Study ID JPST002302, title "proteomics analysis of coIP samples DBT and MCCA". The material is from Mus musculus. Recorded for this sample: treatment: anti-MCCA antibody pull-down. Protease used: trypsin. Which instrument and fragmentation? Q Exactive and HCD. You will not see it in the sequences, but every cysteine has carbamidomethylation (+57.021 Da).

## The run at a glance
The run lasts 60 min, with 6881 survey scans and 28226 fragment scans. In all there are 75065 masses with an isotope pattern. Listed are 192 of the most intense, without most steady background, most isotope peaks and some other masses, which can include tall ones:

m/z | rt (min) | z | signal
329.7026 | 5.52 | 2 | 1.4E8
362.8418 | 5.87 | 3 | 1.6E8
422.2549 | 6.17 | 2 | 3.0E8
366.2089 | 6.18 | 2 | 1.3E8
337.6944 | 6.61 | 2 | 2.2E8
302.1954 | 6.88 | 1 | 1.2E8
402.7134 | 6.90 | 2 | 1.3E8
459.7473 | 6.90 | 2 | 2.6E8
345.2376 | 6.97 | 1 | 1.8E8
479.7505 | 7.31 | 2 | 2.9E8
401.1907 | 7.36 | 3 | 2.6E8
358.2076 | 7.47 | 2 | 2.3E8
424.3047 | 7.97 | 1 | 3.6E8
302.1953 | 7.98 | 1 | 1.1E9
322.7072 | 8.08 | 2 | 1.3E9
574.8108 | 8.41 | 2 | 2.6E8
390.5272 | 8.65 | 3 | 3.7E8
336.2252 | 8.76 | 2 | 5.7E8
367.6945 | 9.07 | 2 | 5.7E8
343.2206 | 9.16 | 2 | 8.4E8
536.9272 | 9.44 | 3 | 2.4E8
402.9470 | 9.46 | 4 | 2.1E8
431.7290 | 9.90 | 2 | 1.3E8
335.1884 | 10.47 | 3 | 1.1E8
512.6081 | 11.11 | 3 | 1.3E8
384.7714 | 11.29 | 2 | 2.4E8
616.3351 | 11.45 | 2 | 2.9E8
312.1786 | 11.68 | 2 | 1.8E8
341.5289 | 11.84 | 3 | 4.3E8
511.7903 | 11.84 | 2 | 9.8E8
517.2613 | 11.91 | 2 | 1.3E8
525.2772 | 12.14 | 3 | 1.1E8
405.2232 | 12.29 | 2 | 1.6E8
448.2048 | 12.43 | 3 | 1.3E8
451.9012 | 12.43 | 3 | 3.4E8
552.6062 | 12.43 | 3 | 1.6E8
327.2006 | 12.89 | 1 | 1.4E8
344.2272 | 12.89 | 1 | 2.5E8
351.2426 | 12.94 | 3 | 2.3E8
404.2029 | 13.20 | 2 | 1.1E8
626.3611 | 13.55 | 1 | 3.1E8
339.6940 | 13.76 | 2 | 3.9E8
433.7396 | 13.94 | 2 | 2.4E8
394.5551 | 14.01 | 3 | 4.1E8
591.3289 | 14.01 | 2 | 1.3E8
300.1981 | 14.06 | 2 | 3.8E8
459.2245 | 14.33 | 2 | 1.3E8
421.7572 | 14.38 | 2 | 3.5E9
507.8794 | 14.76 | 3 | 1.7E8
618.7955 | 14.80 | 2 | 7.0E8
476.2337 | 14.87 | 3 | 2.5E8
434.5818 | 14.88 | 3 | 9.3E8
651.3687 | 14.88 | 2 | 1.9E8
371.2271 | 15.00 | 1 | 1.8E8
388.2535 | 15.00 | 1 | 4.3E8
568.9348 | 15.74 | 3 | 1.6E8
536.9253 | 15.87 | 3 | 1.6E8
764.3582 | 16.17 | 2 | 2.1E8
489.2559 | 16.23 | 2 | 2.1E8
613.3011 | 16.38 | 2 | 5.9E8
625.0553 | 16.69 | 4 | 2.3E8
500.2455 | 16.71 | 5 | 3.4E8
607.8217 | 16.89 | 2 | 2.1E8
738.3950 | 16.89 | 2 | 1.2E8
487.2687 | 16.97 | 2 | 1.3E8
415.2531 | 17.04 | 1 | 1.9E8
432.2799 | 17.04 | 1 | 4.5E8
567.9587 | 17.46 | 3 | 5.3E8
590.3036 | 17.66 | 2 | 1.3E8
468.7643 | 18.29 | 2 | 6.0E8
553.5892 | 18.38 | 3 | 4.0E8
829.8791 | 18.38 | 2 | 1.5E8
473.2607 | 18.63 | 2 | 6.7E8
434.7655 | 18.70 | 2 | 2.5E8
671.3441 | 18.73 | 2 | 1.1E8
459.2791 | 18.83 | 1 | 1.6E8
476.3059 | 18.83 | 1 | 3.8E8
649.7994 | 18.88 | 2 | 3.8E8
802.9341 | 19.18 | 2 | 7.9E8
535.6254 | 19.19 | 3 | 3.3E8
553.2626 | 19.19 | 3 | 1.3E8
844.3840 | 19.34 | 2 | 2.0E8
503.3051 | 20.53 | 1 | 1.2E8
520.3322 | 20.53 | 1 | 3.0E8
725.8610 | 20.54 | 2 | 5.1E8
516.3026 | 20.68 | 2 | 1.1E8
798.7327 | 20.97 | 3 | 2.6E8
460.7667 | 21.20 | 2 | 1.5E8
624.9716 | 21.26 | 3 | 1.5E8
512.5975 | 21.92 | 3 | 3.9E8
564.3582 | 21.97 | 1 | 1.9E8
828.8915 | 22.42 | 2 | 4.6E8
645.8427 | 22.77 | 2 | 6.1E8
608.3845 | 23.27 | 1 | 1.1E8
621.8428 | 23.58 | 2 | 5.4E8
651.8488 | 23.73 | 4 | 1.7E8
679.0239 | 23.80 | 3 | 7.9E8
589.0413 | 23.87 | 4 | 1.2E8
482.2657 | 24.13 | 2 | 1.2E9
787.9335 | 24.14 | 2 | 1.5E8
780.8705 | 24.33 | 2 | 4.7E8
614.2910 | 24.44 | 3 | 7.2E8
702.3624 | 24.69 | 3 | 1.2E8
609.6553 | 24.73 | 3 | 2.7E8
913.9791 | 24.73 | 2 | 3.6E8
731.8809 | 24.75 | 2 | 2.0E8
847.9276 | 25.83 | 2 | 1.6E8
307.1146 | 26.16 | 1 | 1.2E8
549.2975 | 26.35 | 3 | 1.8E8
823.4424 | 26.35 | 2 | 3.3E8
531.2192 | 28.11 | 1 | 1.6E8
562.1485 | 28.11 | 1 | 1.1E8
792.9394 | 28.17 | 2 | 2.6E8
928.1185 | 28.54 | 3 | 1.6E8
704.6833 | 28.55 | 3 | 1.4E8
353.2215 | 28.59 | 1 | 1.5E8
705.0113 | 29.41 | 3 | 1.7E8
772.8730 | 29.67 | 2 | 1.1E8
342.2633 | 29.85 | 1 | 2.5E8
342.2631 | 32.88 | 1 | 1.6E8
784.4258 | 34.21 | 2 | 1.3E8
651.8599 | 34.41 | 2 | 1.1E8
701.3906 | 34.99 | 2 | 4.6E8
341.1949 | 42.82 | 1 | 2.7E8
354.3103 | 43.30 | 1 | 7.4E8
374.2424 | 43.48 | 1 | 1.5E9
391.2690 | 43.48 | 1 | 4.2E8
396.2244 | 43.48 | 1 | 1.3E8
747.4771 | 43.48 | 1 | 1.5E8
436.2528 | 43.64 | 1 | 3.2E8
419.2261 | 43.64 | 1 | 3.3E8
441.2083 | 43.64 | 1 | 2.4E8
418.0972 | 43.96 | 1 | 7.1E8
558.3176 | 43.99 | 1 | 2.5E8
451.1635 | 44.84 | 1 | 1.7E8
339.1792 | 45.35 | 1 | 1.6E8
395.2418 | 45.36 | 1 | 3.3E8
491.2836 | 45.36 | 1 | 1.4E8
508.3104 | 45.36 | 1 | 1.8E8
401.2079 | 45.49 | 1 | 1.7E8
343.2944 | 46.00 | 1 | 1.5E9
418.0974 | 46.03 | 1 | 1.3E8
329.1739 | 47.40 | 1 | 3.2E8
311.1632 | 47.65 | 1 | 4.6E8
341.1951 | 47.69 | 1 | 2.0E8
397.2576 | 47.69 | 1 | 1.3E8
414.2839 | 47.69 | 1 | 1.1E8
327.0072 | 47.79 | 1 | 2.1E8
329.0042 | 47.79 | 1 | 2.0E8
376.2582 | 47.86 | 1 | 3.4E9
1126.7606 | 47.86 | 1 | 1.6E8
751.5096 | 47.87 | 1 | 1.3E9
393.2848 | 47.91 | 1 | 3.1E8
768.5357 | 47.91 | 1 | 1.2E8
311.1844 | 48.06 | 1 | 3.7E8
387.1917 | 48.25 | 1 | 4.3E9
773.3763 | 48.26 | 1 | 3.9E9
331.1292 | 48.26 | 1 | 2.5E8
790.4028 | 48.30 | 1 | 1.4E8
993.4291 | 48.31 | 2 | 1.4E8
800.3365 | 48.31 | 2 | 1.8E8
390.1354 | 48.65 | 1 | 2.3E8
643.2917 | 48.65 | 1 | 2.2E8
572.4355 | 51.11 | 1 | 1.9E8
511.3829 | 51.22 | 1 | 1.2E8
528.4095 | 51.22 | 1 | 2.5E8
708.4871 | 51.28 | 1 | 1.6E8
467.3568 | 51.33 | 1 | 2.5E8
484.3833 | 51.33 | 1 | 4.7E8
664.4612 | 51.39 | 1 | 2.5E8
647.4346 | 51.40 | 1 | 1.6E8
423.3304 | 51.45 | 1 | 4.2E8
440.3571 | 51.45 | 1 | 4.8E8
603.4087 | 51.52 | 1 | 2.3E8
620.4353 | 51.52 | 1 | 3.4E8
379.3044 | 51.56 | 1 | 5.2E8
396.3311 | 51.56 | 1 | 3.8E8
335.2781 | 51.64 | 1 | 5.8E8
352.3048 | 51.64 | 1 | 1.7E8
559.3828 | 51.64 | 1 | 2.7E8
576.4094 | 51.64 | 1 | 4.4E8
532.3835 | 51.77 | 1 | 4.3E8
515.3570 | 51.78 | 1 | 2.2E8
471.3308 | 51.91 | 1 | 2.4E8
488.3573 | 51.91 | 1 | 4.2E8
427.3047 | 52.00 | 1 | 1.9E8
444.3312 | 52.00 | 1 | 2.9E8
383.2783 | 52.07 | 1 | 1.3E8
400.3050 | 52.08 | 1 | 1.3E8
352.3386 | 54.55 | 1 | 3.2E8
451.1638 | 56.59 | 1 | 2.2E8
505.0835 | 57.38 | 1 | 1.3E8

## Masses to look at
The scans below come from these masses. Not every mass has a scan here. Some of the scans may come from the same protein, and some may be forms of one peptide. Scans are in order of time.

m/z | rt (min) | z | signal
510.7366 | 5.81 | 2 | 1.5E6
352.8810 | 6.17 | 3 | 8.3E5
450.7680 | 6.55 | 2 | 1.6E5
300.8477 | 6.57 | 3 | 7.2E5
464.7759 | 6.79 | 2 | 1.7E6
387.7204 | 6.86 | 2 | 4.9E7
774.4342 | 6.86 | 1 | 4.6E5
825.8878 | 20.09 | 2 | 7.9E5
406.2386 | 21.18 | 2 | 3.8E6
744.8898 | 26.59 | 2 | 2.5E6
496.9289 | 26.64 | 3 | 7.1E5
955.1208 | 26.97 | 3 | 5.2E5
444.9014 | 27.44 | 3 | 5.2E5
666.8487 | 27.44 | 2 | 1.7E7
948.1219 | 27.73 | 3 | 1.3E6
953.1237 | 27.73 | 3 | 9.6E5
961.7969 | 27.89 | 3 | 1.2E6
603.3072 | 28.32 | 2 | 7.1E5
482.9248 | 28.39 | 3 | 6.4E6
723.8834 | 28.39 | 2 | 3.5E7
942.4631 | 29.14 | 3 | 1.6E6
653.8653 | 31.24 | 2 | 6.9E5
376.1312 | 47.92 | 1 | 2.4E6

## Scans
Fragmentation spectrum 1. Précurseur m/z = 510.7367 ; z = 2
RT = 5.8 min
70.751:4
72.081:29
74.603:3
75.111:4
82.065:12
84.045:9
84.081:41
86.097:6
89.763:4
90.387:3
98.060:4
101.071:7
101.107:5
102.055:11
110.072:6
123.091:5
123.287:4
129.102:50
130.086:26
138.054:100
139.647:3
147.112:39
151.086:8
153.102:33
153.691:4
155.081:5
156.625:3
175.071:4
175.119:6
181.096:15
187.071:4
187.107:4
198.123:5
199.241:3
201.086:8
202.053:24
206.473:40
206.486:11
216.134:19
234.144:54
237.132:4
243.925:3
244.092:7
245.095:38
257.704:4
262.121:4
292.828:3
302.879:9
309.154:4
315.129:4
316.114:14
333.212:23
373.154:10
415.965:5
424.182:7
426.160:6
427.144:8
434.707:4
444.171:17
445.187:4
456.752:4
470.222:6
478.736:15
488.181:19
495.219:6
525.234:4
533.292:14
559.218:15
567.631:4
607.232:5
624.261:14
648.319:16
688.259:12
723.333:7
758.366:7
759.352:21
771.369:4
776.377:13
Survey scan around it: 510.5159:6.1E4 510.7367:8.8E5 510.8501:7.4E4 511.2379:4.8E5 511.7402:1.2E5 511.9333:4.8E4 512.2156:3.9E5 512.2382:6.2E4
First choice: [Delta:H(2)C(2)]-AM[Oxidation]QDAEVSK, 90%
Protein: Stress-70 protein, mitochondrial (Hspa9, P38647)
Fragment annotation:
| m/z | ion |
|---|---|
| 72.081 | imm(V) |
| 84.045 | imm(E-H2O) |
| 84.081 | imm(K-NH3) |
| 98.060 | b1 |
| 101.071 | imm(Q) |
| 101.107 | imm(K) |
| 102.055 | imm(E) |
| 129.102 | y1-H2O |
| 130.086 | y1-NH3 |
| 147.112 | y1 |
| 181.096 | b2-CH4SO |
| 216.134 | y2-H2O |
| 234.144 | y2 |
| 245.095 | b2 |
| 309.154 | b3-CH4SO |
| 315.129 | internal-QDA |
| 316.114 | internal-DAE |
| 333.212 | y3 |
| 373.154 | b3 |
| 424.182 | b4-CH4SO |
| 444.171 | internal-QDAE |
| 478.736 | prec-CH4SO++ |
| 488.181 | b4 |
| 495.219 | b5-CH4SO |
| 533.292 | y5 |
| 559.218 | b5 |
| 624.261 | b6-CH4SO |
| 648.319 | y6 |
| 688.259 | b6 |
| 723.333 | b7-CH4SO |
| 758.366 | y7-H2O |
| 759.352 | y7-NH3 |
| 776.377 | y7 |

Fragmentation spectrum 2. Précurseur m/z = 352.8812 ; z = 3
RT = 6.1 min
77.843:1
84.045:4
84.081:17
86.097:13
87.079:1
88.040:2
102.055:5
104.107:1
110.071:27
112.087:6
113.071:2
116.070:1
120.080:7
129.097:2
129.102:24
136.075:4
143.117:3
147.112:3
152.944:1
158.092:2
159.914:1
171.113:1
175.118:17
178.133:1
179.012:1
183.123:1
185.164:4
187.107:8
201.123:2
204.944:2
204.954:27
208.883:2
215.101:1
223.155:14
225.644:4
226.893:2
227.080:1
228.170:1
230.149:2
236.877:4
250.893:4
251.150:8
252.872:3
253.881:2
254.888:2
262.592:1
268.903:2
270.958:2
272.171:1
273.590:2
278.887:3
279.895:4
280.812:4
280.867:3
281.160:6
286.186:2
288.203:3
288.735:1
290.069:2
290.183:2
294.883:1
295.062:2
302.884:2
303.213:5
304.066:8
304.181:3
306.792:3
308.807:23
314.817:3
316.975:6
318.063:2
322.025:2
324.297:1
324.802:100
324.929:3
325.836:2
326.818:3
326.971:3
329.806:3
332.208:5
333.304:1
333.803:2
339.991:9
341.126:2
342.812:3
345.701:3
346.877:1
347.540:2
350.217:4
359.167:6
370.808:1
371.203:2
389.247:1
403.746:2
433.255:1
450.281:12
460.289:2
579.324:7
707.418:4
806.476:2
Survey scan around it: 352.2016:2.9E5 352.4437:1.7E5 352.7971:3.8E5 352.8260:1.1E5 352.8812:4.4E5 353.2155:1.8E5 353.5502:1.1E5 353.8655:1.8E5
First choice: HIVKEFKR, 99%
Protein: Stress-70 protein, mitochondrial (Hspa9, P38647)
Fragment annotation:
| m/z | ion |
|---|---|
| 84.045 | imm(E-H2O) |
| 84.081 | imm(K-NH3) |
| 86.097 | imm(L/I) |
| 102.055 | imm(E) |
| 110.071 | imm(H) |
| 112.087 | imm(R-NH3) |
| 120.080 | imm(F) |
| 158.092 | y1-NH3 |
| 175.118 | y1 |
| 223.155 | a2 |
| 225.644 | y3++ |
| 251.150 | b2 |
| 281.160 | y4-H2O++ |
| 286.186 | y2-NH3 |
| 303.213 | y2 |
| 304.181 | b5++ |
| 332.208 | b3-H2O |
| 345.701 | y5-NH3++ |
| 346.877 | prec-H2O+++ |
| 350.217 | b3 |
| 403.746 | y6++ |
| 433.255 | y3-NH3 |
| 450.281 | y3 |
| 460.289 | y7++ |
| 579.324 | y4 |
| 707.418 | y5 |

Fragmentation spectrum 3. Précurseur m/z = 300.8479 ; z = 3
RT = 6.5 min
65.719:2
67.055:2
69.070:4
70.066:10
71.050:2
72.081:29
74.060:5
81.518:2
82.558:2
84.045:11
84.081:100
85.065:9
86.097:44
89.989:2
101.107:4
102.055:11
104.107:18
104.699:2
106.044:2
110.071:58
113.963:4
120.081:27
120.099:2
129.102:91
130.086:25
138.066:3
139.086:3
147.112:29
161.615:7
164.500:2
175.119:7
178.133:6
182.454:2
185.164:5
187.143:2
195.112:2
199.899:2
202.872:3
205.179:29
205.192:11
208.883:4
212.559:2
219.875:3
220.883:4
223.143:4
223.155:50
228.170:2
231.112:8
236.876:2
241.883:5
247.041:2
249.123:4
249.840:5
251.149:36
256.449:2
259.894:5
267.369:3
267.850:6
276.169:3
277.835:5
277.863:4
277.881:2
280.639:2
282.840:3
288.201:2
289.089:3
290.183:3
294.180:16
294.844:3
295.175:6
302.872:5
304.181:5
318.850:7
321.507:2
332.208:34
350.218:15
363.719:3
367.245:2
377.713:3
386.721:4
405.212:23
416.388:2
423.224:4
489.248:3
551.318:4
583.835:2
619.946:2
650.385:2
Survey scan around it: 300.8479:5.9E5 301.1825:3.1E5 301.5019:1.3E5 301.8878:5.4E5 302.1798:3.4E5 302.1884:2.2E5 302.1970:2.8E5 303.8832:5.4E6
Against scan 2, this peptide measures about 156.10 Da lighter. Shared peaks include that scan's b2, b3 and b5++. Shifted by that mass: scan 2's y2 to 147.112 (y1 here), y3 to 294.180 (y2 here), y4 to 423.224 (y3 here), y5 to 551.318 (y4 here).
First choice: HIVKEFK, 98%
Protein: Stress-70 protein, mitochondrial (Hspa9, P38647)
Fragment annotation:
| m/z | ion |
|---|---|
| 72.081 | imm(V) |
| 74.060 | y1++ |
| 84.045 | imm(E-H2O) |
| 84.081 | imm(K-NH3) |
| 86.097 | imm(L/I) |
| 101.107 | imm(K) |
| 102.055 | imm(E) |
| 110.071 | imm(H) |
| 120.081 | imm(F) |
| 129.102 | y1-H2O |
| 130.086 | y1-NH3 |
| 147.112 | y1 |
| 223.155 | a2 |
| 228.170 | internal-VK |
| 251.149 | b2 |
| 276.169 | y2-H2O |
| 294.180 | y2 |
| 294.844 | prec-H2O+++ |
| 295.175 | prec-NH3+++ |
| 304.181 | b5++ |
| 332.208 | b3-H2O |
| 350.218 | b3 |
| 377.713 | b6++ |
| 405.212 | y3-H2O |
| 423.224 | y3 |
| 551.318 | y4 |
| 650.385 | y5 |

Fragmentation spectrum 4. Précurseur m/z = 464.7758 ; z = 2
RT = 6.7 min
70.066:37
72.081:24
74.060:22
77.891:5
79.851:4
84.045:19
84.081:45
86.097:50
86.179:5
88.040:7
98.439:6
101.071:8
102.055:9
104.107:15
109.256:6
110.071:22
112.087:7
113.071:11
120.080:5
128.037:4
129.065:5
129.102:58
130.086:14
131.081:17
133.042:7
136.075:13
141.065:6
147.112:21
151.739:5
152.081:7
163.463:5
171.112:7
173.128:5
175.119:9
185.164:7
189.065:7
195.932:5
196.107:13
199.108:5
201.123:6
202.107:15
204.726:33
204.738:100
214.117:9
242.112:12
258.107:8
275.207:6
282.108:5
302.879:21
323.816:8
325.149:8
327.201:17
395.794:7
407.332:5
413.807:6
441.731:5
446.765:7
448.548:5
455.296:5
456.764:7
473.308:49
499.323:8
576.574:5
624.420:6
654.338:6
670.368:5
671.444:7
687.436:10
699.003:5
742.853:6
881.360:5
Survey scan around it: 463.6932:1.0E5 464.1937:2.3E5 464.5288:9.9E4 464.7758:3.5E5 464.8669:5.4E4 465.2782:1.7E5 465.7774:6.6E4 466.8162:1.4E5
First choice: [Delta:H(2)C(2)]-NTTIPTKK, 80% / other, 20%
Protein: Stress-70 protein, mitochondrial (Hspa9, P38647), if the peptide is right
Fragment annotation:
| m/z | ion |
|---|---|
| 70.066 | imm(P) |
| 74.060 | imm(T) |
| 84.081 | imm(K-NH3) |
| 86.097 | imm(L/I) |
| 113.071 | a1 |
| 129.102 | y1-H2O |
| 130.086 | y1-NH3 |
| 141.065 | b1 |
| 147.112 | y1 |
| 214.117 | a2 |
| 242.112 | b2 |
| 275.207 | y2 |
| 325.149 | b3-H2O |
| 327.201 | internal-PTK |
| 455.296 | y4-H2O |
| 473.308 | y4 |
| 654.338 | b6 |
| 687.436 | y6 |

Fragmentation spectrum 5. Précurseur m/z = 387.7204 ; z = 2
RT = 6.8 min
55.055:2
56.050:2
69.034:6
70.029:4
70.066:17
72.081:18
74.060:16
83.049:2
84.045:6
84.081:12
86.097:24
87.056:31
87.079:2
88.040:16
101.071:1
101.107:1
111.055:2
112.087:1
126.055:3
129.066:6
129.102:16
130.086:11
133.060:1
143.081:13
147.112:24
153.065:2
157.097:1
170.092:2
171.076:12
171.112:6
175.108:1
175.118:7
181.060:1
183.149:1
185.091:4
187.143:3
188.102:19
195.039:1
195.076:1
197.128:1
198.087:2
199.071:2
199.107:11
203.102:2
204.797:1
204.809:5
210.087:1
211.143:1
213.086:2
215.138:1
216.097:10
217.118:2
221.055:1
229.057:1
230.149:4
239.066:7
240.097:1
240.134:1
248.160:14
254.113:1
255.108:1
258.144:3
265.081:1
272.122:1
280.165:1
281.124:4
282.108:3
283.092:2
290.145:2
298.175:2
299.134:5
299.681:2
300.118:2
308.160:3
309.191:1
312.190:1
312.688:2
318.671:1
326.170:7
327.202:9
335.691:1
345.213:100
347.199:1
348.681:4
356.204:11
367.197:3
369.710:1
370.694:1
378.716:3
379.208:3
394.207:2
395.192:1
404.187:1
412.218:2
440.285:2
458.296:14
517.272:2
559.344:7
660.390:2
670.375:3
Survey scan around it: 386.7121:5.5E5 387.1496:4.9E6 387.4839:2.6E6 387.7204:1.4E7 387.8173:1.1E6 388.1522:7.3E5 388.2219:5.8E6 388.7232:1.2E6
First choice: NTTIPTK, 99%
Protein: Stress-70 protein, mitochondrial (Hspa9, P38647) (or a close relative)
Fragment annotation:
| m/z | ion |
|---|---|
| 70.066 | imm(P) |
| 74.060 | imm(T) |
| 84.081 | imm(K-NH3) |
| 86.097 | imm(L/I) |
| 87.056 | a1 |
| 101.107 | imm(K) |
| 129.102 | y1-H2O |
| 130.086 | y1-NH3 |
| 147.112 | y1 |
| 171.112 | internal-PT-CO |
| 175.108 | internal-TT-CO |
| 183.149 | internal-IP-CO |
| 185.091 | internal-TT-H2O |
| 187.143 | internal-TI-CO |
| 188.102 | a2 |
| 197.128 | internal-TI-H2O |
| 198.087 | b2-H2O |
| 199.071 | b2-NH3 |
| 199.107 | internal-PT |
| 203.102 | internal-TT |
| 211.143 | internal-IP |
| 215.138 | internal-TI |
| 216.097 | b2 |
| 230.149 | y2-H2O |
| 248.160 | y2 |
| 299.134 | b3-H2O |
| 300.118 | b3-NH3 |
| 312.190 | internal-TIP |
| 327.202 | y3-H2O |
| 345.213 | y3 |
| 378.716 | prec-H2O++ |
| 379.208 | prec-NH3++ |
| 412.218 | b4-H2O |
| 440.285 | y4-H2O |
| 458.296 | y4 |
| 559.344 | y5 |
| 660.390 | y6 |

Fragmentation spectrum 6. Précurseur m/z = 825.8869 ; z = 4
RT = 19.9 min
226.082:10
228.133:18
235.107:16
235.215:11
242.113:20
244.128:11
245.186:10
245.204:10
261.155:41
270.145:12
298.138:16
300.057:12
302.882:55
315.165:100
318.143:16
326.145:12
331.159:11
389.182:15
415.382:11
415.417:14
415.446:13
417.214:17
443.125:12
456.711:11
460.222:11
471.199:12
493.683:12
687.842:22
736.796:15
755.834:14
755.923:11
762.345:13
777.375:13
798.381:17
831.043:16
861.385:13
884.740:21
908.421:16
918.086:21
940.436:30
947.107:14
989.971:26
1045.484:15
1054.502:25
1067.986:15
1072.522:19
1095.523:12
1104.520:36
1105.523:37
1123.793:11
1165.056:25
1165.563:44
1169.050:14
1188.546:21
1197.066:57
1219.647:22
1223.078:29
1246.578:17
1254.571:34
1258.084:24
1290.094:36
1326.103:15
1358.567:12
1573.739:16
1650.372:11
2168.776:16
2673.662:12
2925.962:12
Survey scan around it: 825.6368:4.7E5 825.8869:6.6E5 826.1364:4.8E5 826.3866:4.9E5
First choice: SQVFSTAADGQTQVEIKVCQGEREM[Oxidation]AGDNK isolated at M+1, 90%
Protein: Stress-70 protein, mitochondrial (Hspa9, P38647)
Fragment annotation:
| m/z | ion |
|---|---|
| 244.128 | y2-NH3 |
| 261.155 | y2 |
| 298.138 | b3-NH3 |
| 315.165 | b3 |
| 326.145 | y6++ |
| 331.159 | internal-STAA |
| 798.381 | y21+++ |
| 940.436 | y16++ |
| 989.971 | y17++ |
| 1045.484 | y18-NH3++ |
| 1072.522 | y19-CH4SO++ |
| 1095.523 | y19-H2O++ |
| 1104.520 | y19++ |
| 1165.056 | y21-CH4SO++ |
| 1165.563 | y21-CH4SO++ 13C |
| 1188.546 | y21-NH3++ |
| 1197.066 | y21++ |
| 1254.571 | y22++ |
| 1290.094 | y23++ |
| 1573.739 | y14-CH4SO |

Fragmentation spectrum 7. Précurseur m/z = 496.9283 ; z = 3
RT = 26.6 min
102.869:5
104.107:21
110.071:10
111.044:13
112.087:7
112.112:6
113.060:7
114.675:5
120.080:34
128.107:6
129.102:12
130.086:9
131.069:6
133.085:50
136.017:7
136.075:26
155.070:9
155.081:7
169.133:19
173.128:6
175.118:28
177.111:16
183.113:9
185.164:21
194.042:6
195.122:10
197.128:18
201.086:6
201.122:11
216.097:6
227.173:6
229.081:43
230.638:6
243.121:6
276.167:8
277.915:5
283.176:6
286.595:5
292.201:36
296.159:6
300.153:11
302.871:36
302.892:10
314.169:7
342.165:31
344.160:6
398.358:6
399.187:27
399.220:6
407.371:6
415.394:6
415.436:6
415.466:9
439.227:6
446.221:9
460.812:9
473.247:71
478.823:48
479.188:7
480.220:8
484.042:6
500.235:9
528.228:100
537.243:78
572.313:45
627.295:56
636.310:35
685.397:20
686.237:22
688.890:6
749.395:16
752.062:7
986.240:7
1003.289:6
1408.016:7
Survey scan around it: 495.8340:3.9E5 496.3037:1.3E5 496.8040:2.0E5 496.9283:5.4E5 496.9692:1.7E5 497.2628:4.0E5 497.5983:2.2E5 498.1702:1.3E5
First choice: [Delta:H(2)C(2)]-SDIGEVILVGGM[Oxidation]TR, 90%
Protein: Stress-70 protein, mitochondrial (Hspa9, P38647)
Fragment annotation:
| m/z | ion |
|---|---|
| 112.087 | imm(R-NH3) |
| 175.118 | y1 |
| 201.086 | a2 |
| 229.081 | b2 |
| 276.167 | y2 |
| 300.153 | internal-IGE |
| 314.169 | a3 |
| 342.165 | b3 |
| 399.187 | b4 |
| 399.220 | internal-IGEV |
| 473.247 | y5-CH4SO |
| 480.220 | y4 |
| 500.235 | a5 |
| 528.228 | b5 |
| 537.243 | y5 |
| 572.313 | y6-CH4SO |
| 627.295 | b6 |
| 636.310 | y6 |
| 685.397 | y7-CH4SO |
| 749.395 | y7 |

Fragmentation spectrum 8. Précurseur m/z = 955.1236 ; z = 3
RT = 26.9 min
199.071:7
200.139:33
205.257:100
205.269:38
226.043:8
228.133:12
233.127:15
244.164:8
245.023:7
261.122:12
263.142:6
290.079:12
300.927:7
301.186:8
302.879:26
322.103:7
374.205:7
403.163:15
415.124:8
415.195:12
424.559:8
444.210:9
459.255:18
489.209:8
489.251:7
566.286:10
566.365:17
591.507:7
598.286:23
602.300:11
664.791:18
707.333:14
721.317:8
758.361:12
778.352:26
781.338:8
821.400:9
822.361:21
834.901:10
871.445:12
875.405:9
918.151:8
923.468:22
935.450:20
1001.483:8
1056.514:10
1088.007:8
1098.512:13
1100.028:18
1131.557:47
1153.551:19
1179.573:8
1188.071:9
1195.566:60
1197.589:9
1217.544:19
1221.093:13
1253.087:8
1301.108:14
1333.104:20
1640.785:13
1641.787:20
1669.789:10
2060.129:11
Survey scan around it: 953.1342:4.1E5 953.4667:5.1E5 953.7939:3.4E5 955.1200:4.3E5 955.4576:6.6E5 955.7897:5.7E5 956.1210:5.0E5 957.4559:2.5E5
First choice: AKCELSSSVQTDINLPYLTM[Oxidation]DASGPK with a sodium ion in place of a proton (+21.982 Da); the site is not settled, 90%
Protein: Stress-70 protein, mitochondrial (Hspa9, P38647)
Fragment annotation:
| m/z | ion |
|---|---|
| 200.139 | b2 |
| 244.164 | y2 |
| 301.186 | y3 |
| 374.205 | internal-LPY |
| 403.163 | internal-CEL |
| 459.255 | y5 |
| 489.209 | b4 |
| 566.286 | y11-CH4SO++ |
| 598.286 | y11++ |
| 602.300 | b5 |
| 664.791 | b12++ |
| 721.317 | y7 |
| 758.361 | y8-CH4SO |
| 778.352 | b14++ |
| 822.361 | y8 |
| 834.901 | b15++ |
| 871.445 | y9-CH4SO |
| 935.450 | y9 |
| 1088.007 | y20++ |
| 1098.512 | y10 |
| 1188.071 | y22++ |
| 1195.566 | y11 |

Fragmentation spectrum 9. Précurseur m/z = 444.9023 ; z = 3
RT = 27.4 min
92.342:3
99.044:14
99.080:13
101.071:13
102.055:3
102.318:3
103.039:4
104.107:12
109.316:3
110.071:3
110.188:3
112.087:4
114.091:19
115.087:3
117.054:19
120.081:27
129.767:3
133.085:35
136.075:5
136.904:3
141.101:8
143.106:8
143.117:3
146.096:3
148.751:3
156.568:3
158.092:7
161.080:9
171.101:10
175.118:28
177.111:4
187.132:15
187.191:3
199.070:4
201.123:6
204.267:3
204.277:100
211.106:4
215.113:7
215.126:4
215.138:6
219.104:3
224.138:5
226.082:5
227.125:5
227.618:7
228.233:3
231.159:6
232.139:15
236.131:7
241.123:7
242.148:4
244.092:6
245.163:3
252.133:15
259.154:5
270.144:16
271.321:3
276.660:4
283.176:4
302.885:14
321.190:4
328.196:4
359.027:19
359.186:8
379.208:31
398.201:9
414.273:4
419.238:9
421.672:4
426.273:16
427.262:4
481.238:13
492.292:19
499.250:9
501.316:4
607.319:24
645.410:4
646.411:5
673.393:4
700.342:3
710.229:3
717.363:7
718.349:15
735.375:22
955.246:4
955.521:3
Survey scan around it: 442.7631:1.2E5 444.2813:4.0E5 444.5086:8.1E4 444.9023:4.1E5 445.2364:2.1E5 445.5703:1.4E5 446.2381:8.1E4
First choice: [Acetyl]-VQQTVQDLFGR, 90%
Protein: Stress-70 protein, mitochondrial (Hspa9, P38647)
Fragment annotation:
| m/z | ion |
|---|---|
| 101.071 | imm(Q) |
| 112.087 | imm(R-NH3) |
| 114.091 | a1 |
| 120.081 | imm(F) |
| 158.092 | y1-NH3 |
| 175.118 | y1 |
| 215.113 | y2-NH3 |
| 232.139 | y2 |
| 242.148 | a2 |
| 252.133 | b2-H2O |
| 270.144 | b2 |
| 359.186 | y6-H2O++ |
| 379.208 | y3 |
| 398.201 | b3 |
| 481.238 | b4-H2O |
| 492.292 | y4 |
| 499.250 | b4 |
| 607.319 | y5 |
| 717.363 | y6-H2O |
| 718.349 | y6-NH3 |
| 735.375 | y6 |

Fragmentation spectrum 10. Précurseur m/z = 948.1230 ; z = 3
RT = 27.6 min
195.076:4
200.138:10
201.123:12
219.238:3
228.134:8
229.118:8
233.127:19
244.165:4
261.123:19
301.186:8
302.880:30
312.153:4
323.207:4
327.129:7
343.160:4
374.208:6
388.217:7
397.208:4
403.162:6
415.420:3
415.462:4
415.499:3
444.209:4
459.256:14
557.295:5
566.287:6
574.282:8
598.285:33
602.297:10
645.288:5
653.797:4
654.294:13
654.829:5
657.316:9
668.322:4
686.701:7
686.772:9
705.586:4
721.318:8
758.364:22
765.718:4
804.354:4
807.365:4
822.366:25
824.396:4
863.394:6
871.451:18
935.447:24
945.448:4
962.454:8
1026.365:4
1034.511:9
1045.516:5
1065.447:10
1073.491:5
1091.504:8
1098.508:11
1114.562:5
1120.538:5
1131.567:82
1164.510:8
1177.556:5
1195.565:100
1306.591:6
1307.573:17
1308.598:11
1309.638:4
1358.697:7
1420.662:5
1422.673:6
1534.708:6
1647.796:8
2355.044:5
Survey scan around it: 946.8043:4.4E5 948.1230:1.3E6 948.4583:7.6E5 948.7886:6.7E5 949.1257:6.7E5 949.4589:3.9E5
Compared with scan 8, this peptide measures about 21.00 Da lighter. Shared peaks include that scan's y3, y5, y7, y8, y9, y10, y11 and y11++. Shifted by that mass, divided by the ion's charge: scan 8's b12++ to 654.294, b15++ to 824.396, y22++ to 1177.556.
First choice: AKCELSSSVQ[Deamidated]TDINLPYLTM[Oxidation]DASGPK, 99%
Protein: Stress-70 protein, mitochondrial (Hspa9, P38647)
Fragment annotation:
| m/z | ion |
|---|---|
| 200.138 | b2 |
| 201.123 | internal-LS |
| 228.134 | internal-IN |
| 229.118 | internal-VQ[Deamidated] |
| 233.127 | internal-PY-CO |
| 244.165 | y2 |
| 261.123 | internal-PY |
| 301.186 | y3 |
| 343.160 | internal-DIN |
| 374.208 | internal-LPY |
| 388.217 | y4 |
| 403.162 | internal-CEL |
| 444.209 | internal-TDIN |
| 459.256 | y5 |
| 566.287 | y11-CH4SO++ |
| 574.282 | y6 |
| 598.285 | y11++ |
| 602.297 | b5 |
| 645.288 | b12-H2O++ |
| 654.294 | b12++ |
| 654.829 | y12++ |
| 657.316 | y7-CH4SO |
| 721.318 | y7 |
| 758.364 | y8-CH4SO |
| 804.354 | y8-H2O |
| 822.366 | y8 |
| 824.396 | b15++ |
| 863.394 | b8 |
| 871.451 | y9-CH4SO |
| 935.447 | y9 |
| 962.454 | b9 |
| 1034.511 | y10-CH4SO |
| 1073.491 | b10-H2O |
| 1091.504 | b10 |
| 1098.508 | y10 |
| 1131.567 | y11-CH4SO |
| 1177.556 | y22++ |
| 1195.565 | y11 |
| 1307.573 | b12 |
| 1358.697 | y13-CH4SO |
| 1420.662 | b13 |
| 1422.673 | y13 |
| 1534.708 | b14 |
| 1647.796 | b15 |

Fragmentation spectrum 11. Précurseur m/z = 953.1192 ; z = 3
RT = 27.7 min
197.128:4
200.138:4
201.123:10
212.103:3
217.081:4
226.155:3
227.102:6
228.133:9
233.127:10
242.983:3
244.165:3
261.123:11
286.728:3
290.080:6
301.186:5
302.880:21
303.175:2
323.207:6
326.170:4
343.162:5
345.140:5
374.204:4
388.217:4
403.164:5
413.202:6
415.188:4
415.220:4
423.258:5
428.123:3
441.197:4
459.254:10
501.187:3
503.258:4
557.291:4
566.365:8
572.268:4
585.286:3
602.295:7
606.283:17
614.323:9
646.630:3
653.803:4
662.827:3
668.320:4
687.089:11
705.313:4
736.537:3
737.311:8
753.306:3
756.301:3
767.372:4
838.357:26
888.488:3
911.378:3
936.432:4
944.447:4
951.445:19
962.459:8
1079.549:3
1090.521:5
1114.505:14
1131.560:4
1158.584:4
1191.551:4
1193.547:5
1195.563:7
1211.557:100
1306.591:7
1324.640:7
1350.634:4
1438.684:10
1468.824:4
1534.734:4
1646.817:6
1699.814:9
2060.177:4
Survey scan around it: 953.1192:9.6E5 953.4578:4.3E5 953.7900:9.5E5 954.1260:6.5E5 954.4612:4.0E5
Relative to scan 8, this peptide measures about 6.01 Da lighter. Shared peaks include scan 8's b2, b5, y2, y3 and y5.
First choice: AKCELSSSVQTDINLPYLTM[Dioxidation]DASGPK, 85% / other, 15%
Protein: Stress-70 protein, mitochondrial (Hspa9, P38647)
Fragment annotation:
| m/z | ion |
|---|---|
| 200.138 | b2 |
| 201.123 | internal-LS |
| 217.081 | internal-TD |
| 226.155 | y2-H2O |
| 228.133 | internal-VQ |
| 233.127 | internal-PY-CO |
| 244.165 | y2 |
| 261.123 | internal-PY |
| 290.080 | internal-CE |
| 301.186 | y3 |
| 343.162 | internal-DIN |
| 345.140 | internal-QTD |
| 374.204 | internal-LPY |
| 388.217 | y4 |
| 403.164 | internal-CEL |
| 459.254 | y5 |
| 602.295 | b5 |
| 606.283 | y11++ |
| 653.803 | b12++ |
| 662.827 | y12++ |
| 737.311 | y7 |
| 753.306 | internal-PYLTM[Dioxidation]D |
| 838.357 | y8 |
| 944.447 | b9-H2O |
| 951.445 | y9 |
| 962.459 | b9 |
| 1090.521 | b10 |
| 1114.505 | y10 |
| 1193.547 | y11-H2O |
| 1211.557 | y11 |
| 1306.591 | b12 |
| 1324.640 | y12 |
| 1438.684 | y13 |
| 1534.734 | y14-NH3 |

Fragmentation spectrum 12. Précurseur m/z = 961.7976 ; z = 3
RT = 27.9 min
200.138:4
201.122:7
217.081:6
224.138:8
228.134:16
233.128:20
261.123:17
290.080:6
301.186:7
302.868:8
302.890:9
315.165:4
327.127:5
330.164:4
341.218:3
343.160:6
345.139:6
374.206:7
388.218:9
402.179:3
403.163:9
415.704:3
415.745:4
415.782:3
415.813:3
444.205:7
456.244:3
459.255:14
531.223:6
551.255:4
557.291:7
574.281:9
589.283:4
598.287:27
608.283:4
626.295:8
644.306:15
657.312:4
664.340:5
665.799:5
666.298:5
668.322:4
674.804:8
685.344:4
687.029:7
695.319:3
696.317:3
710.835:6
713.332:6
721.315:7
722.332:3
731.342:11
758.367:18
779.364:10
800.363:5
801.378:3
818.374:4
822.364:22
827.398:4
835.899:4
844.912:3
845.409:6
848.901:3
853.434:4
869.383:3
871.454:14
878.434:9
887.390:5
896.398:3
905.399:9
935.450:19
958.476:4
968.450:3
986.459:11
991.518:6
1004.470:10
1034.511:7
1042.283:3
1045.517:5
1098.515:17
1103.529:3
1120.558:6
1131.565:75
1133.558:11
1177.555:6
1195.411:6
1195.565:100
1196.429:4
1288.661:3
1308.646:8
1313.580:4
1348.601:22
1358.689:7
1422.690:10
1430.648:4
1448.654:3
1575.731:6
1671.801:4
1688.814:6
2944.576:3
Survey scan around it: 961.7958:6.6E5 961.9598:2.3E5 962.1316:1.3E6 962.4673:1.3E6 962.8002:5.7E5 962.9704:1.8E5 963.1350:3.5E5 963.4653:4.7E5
Compared with scan 8, the neutral mass is about 20.02 Da heavier. Shared peaks include that scan's y3, y5, y7, y8, y9, y10, y11 and y11++. Moved by the same mass, divided by the ion's charge: that scan's b12++ to 674.804, b15++ to 844.912.
First choice: [Acetyl]-AKCELSSSVQTDINLPYLTM[Oxidation]DASGPK, 85% / other, 15%
Protein: Stress-70 protein, mitochondrial (Hspa9, P38647)
Fragment annotation:
| m/z | ion |
|---|---|
| 200.138 | internal-VQ-CO |
| 201.122 | internal-LS |
| 217.081 | internal-TD |
| 224.138 | b2-H2O |
| 228.134 | internal-VQ |
| 233.128 | internal-PY-CO |
| 261.123 | internal-PY |
| 290.080 | internal-CE |
| 301.186 | y3 |
| 315.165 | internal-SVQ |
| 327.127 | internal-QTD-H2O |
| 330.164 | internal-ELS |
| 341.218 | internal-INL |
| 343.160 | internal-DIN |
| 345.139 | internal-QTD |
| 374.206 | internal-LPY |
| 388.218 | y4 |
| 402.179 | b3 |
| 403.163 | internal-CEL |
| 444.205 | internal-VQTD |
| 456.244 | internal-DINL |
| 459.255 | y5 |
| 531.223 | b4 |
| 574.281 | y6 |
| 589.283 | y11-H2O++ |
| 598.287 | y11++ |
| 608.283 | b11-H2O++ |
| 626.295 | b5-H2O |
| 644.306 | b5 |
| 665.799 | b12-H2O++ |
| 666.298 | b12-NH3++ |
| 674.804 | b12++ |
| 713.332 | b6-H2O |
| 721.315 | y7 |
| 731.342 | b6 |
| 758.367 | y8-CH4SO |
| 779.364 | b14-H2O++ |
| 800.363 | b7-H2O |
| 818.374 | b7 |
| 822.364 | y8 |
| 835.899 | b15-H2O++ |
| 844.912 | b15++ |
| 845.409 | b15++ 13C |
| 871.454 | y9-CH4SO |
| 887.390 | b8-H2O |
| 905.399 | b8 |
| 935.450 | y9 |
| 986.459 | b9-H2O |
| 1004.470 | b9 |
| 1034.511 | y10-CH4SO |
| 1098.515 | y10 |
| 1131.565 | y11-CH4SO |
| 1177.555 | y11-H2O |
| 1195.565 | y11 |
| 1308.646 | y12 |
| 1348.601 | b12 |
| 1358.689 | y13-CH4SO |
| 1422.690 | y13 |
| 1575.731 | b14 |
| 1671.801 | b15-NH3 |
| 1688.814 | b15 |

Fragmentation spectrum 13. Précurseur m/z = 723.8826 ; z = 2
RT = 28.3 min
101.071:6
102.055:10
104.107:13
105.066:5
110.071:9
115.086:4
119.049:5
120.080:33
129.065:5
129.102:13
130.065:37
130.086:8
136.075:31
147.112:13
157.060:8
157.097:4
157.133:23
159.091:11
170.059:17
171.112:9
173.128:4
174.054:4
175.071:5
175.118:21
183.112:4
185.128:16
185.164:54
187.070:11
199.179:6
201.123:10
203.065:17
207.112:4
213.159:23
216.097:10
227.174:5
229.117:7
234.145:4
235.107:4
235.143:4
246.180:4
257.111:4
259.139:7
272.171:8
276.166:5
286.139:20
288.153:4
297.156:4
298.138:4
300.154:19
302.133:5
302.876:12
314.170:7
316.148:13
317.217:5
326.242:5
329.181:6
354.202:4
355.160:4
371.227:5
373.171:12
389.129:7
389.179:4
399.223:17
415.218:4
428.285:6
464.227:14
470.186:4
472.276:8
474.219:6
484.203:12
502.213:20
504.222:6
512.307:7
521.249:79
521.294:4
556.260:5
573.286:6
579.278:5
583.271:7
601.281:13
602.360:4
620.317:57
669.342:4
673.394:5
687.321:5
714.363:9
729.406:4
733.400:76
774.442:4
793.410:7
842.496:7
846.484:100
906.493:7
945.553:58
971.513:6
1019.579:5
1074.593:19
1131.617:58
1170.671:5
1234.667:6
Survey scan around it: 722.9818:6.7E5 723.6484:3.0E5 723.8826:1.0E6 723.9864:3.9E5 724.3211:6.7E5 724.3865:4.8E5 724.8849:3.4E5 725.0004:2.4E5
First choice: SDIGEVILVGGMTR, 99%
Protein: Stress-70 protein, mitochondrial (Hspa9, P38647)
Fragment annotation:
| m/z | ion |
|---|---|
| 102.055 | imm(E) |
| 129.102 | internal-VG-CO |
| 157.097 | internal-VG |
| 171.112 | internal-IG |
| 175.071 | a2 |
| 175.118 | y1 |
| 185.164 | internal-VI-CO |
| 187.070 | internal-GE |
| 199.179 | internal-IL-CO |
| 201.123 | internal-DI-CO |
| 203.065 | b2 |
| 213.159 | internal-VI |
| 227.174 | internal-IL |
| 229.117 | internal-DI |
| 259.139 | y2-NH3 |
| 276.166 | y2 |
| 286.139 | internal-DIG |
| 288.153 | a3 |
| 298.138 | b3-H2O |
| 300.154 | internal-IGE |
| 316.148 | b3 |
| 326.242 | internal-VIL |
| 355.160 | b4-H2O |
| 373.171 | b4 |
| 399.223 | internal-IGEV |
| 464.227 | y4 |
| 474.219 | a5 |
| 484.203 | b5-H2O |
| 502.213 | b5 |
| 504.222 | y5-NH3 |
| 521.249 | y5 |
| 573.286 | a6 |
| 583.271 | b6-H2O |
| 601.281 | b6 |
| 620.317 | y6 |
| 714.363 | b7 |
| 733.400 | y7 |
| 846.484 | y8 |
| 945.553 | y9 |
| 1074.593 | y10 |
| 1131.617 | y11 |

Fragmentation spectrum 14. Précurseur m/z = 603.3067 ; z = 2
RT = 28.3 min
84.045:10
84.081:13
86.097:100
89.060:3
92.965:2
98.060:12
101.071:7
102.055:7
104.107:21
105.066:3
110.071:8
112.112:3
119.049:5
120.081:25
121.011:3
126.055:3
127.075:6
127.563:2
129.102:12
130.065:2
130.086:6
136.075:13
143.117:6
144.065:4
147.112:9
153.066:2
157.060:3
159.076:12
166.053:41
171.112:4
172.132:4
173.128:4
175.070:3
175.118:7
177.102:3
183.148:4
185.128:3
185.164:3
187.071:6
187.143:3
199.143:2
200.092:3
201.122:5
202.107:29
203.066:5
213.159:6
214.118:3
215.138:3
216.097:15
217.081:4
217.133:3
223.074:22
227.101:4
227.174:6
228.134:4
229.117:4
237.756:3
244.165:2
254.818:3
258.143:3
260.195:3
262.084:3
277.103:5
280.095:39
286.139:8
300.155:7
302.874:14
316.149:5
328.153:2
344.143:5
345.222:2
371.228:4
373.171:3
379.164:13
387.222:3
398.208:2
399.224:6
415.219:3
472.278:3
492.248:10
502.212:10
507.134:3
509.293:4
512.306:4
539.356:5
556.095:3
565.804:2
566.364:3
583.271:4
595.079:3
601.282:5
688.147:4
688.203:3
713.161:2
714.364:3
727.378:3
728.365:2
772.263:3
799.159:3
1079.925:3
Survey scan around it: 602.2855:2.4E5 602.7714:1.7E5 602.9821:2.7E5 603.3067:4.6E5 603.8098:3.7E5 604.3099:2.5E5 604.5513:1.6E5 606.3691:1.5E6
Compared with scan 13, the neutral mass is about 241.15 Da lighter. The peaks in common include scan 13's b2, b3, b4, b5, b6 and b7. Moved by the same mass: that scan's y4 to 223.074 (y2 here), y5 to 280.095 (y3 here), y6 to 379.164 (y4 here), y7 to 492.248 (y5 here).
First choice: SDIGEVILVGGM[Oxidation], 99%
Protein: Stress-70 protein, mitochondrial (Hspa9, P38647)
Fragment annotation:
| m/z | ion |
|---|---|
| 84.045 | imm(E-H2O) |
| 86.097 | imm(L/I) |
| 102.055 | imm(E) |
| 159.076 | y2-CH4SO |
| 166.053 | y1 |
| 175.070 | a2 |
| 203.066 | b2 |
| 214.118 | internal-VGG |
| 216.097 | y3-CH4SO |
| 223.074 | y2 |
| 262.084 | y3-H2O |
| 280.095 | y3 |
| 286.139 | internal-DIG |
| 300.155 | internal-IGE |
| 316.149 | b3 |
| 373.171 | b4 |
| 379.164 | y4 |
| 399.224 | internal-IGEV |
| 492.248 | y5 |
| 502.212 | b5 |
| 583.271 | b6-H2O |
| 601.282 | b6 |
| 714.364 | b7 |

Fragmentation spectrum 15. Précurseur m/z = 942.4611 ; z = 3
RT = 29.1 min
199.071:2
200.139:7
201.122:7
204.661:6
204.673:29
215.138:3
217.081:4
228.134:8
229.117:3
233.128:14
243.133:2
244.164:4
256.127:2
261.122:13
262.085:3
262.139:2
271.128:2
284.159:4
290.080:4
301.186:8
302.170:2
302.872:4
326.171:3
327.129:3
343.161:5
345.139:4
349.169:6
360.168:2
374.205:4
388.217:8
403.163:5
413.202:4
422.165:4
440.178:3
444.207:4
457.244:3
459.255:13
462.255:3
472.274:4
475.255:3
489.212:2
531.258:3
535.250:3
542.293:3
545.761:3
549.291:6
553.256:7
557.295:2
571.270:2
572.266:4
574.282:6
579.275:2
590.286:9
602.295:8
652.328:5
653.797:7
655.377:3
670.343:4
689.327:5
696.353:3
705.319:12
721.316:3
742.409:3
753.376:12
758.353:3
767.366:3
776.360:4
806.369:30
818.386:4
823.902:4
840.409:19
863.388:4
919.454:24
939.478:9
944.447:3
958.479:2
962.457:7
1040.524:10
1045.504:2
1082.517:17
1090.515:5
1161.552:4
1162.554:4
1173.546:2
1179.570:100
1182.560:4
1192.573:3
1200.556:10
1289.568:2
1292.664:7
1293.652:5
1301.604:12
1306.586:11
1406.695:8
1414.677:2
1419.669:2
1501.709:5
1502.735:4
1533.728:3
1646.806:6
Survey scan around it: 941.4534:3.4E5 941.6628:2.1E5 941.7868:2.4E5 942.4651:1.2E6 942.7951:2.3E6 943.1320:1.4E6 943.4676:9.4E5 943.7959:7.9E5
Against scan 11, this peptide measures about 31.97 Da lighter. The peaks in common include scan 11's b9, b10, b12, b12++, y2, y3, y4 and y5. Shifted by that mass, divided by the ion's charge: that scan's y8 to 806.369, y9 to 919.454, y10 to 1082.517, y11 to 1179.570, y11++ to 590.286.
First choice: AKCELSSSVQTDINLPYLTMDASGPK, 99%
Protein: Stress-70 protein, mitochondrial (Hspa9, P38647)
Fragment annotation:
| m/z | ion |
|---|---|
| 199.071 | internal-TD-H2O |
| 200.139 | b2 |
| 201.122 | internal-LS |
| 215.138 | internal-LT |
| 217.081 | internal-TD |
| 228.134 | internal-VQ |
| 229.117 | internal-DI |
| 233.128 | internal-PY-CO |
| 243.133 | internal-EL |
| 244.164 | y2 |
| 261.122 | internal-PY |
| 262.085 | internal-CE-CO |
| 284.159 | y3-NH3 |
| 290.080 | internal-CE |
| 301.186 | y3 |
| 327.129 | internal-QTD-H2O |
| 343.161 | internal-DIN |
| 345.139 | internal-QTD |
| 360.168 | b3 |
| 374.205 | internal-LPY |
| 388.217 | y4 |
| 403.163 | internal-CEL |
| 444.207 | internal-VQTD |
| 459.255 | y5 |
| 475.255 | internal-PYLT |
| 489.212 | b4 |
| 531.258 | internal-KCEL |
| 545.761 | b10++ |
| 574.282 | y6 |
| 590.286 | y11++ |
| 602.295 | b5 |
| 653.797 | b12++ |
| 689.327 | b6 |
| 705.319 | y7 |
| 721.316 | internal-PYLTMD |
| 758.353 | b7-H2O |
| 767.366 | b14++ |
| 776.360 | b7 |
| 806.369 | y8 |
| 823.902 | b15++ |
| 863.388 | b8 |
| 919.454 | y9 |
| 944.447 | b9-H2O |
| 962.457 | b9 |
| 1082.517 | y10 |
| 1090.515 | b10 |
| 1161.552 | y11-H2O |
| 1162.554 | y11-NH3 |
| 1173.546 | b11-H2O |
| 1179.570 | y11 |
| 1289.568 | b12-NH3 |
| 1292.664 | y12 |
| 1306.586 | b12 |
| 1406.695 | y13 |
| 1419.669 | b13 |
| 1502.735 | y14-NH3 |
| 1533.728 | b14 |
| 1646.806 | b15 |

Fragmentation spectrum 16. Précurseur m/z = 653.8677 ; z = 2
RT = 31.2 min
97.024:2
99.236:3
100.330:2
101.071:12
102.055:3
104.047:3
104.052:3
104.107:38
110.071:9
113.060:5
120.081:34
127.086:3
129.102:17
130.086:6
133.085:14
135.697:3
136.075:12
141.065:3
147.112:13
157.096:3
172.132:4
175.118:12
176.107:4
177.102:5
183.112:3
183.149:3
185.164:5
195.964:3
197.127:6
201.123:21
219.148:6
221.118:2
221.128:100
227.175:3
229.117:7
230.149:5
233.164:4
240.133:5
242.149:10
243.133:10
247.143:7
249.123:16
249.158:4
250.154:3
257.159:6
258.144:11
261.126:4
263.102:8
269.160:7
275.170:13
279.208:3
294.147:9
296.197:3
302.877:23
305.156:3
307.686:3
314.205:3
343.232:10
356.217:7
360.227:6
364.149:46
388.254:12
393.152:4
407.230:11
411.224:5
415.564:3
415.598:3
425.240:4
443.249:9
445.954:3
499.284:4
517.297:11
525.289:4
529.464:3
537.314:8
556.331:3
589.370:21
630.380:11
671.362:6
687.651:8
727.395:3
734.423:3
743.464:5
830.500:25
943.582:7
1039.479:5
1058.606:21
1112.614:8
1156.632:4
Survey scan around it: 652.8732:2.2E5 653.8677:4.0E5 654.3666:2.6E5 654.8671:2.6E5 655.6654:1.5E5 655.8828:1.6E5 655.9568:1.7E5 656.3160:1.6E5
First choice: TFDISILEIQK, 99%
Protein: Stress-70 protein, mitochondrial (Hspa9, P38647)
Fragment annotation:
| m/z | ion |
|---|---|
| 101.071 | imm(Q) |
| 102.055 | imm(E) |
| 120.081 | imm(F) |
| 129.102 | y1-H2O |
| 130.086 | y1-NH3 |
| 147.112 | y1 |
| 183.112 | internal-IS-H2O |
| 201.123 | internal-IS |
| 221.128 | a2 |
| 227.175 | internal-IL |
| 229.117 | internal-DI |
| 242.149 | internal-IQ |
| 243.133 | internal-LE |
| 249.123 | b2 |
| 257.159 | y2-H2O |
| 258.144 | y2-NH3 |
| 263.102 | internal-FD |
| 275.170 | y2 |
| 296.197 | internal-ISI-H2O |
| 314.205 | internal-ISI |
| 356.217 | internal-ILE |
| 364.149 | b3 |
| 388.254 | y3 |
| 443.249 | internal-SILE |
| 499.284 | y4-H2O |
| 517.297 | y4 |
| 630.380 | y5 |
| 743.464 | y6 |
| 830.500 | y7 |
| 943.582 | y8 |
| 1058.606 | y9 |

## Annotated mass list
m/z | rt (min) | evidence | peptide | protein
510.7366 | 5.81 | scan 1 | [Delta:H(2)C(2)]-AM[Oxidation]QDAEVSK | Hspa9
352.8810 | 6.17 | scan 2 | HIVKEFKR | Hspa9
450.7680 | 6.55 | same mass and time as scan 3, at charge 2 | HIVKEFK | Hspa9
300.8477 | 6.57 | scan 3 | HIVKEFK | Hspa9
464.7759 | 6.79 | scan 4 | [Delta:H(2)C(2)]-NTTIPTKK (uncertain) | Hspa9, if the peptide is right
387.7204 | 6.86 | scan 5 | NTTIPTK | Hspa9 (or a close relative)
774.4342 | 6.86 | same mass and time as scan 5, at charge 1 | NTTIPTK | Hspa9 (or a close relative)
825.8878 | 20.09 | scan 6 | SQVFSTAADGQTQVEIKVCQGEREM[Oxidation]AGDNK isolated at M+1 | Hspa9
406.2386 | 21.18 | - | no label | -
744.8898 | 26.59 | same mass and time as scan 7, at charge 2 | [Delta:H(2)C(2)]-SDIGEVILVGGM[Oxidation]TR | Hspa9
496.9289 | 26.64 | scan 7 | [Delta:H(2)C(2)]-SDIGEVILVGGM[Oxidation]TR | Hspa9
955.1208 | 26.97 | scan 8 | AKCELSSSVQTDINLPYLTM[Oxidation]DASGPK + a sodium ion in place of a proton (+21.982 Da) (site open) | Hspa9
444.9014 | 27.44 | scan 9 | [Acetyl]-VQQTVQDLFGR | Hspa9
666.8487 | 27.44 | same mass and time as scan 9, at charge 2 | [Acetyl]-VQQTVQDLFGR | Hspa9
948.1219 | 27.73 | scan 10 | AKCELSSSVQ[Deamidated]TDINLPYLTM[Oxidation]DASGPK | Hspa9
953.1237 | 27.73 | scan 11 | AKCELSSSVQTDINLPYLTM[Dioxidation]DASGPK | Hspa9
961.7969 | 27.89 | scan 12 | [Acetyl]-AKCELSSSVQTDINLPYLTM[Oxidation]DASGPK | Hspa9
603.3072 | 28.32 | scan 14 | SDIGEVILVGGM[Oxidation] | Hspa9
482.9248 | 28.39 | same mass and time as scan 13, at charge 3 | SDIGEVILVGGMTR | Hspa9
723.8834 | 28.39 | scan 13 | SDIGEVILVGGMTR | Hspa9
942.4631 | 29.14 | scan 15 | AKCELSSSVQTDINLPYLTMDASGPK | Hspa9
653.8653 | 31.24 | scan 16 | TFDISILEIQK | Hspa9
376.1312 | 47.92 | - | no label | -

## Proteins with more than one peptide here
- Scans 1, 2, 3, 5, 6, 7, 8, 9, 10, 11, 12, 13, 14, 15 and 16: 10 peptides of Stress-70 protein, mitochondrial (Hspa9, P38647). These scans cover residues 249-259, 285-292, 315-340, 369-391, 395-405, 461-467 and 469-498 of its 679 residues. 1 of the peptides could also come from a close relative. Scan 4 may belong here too.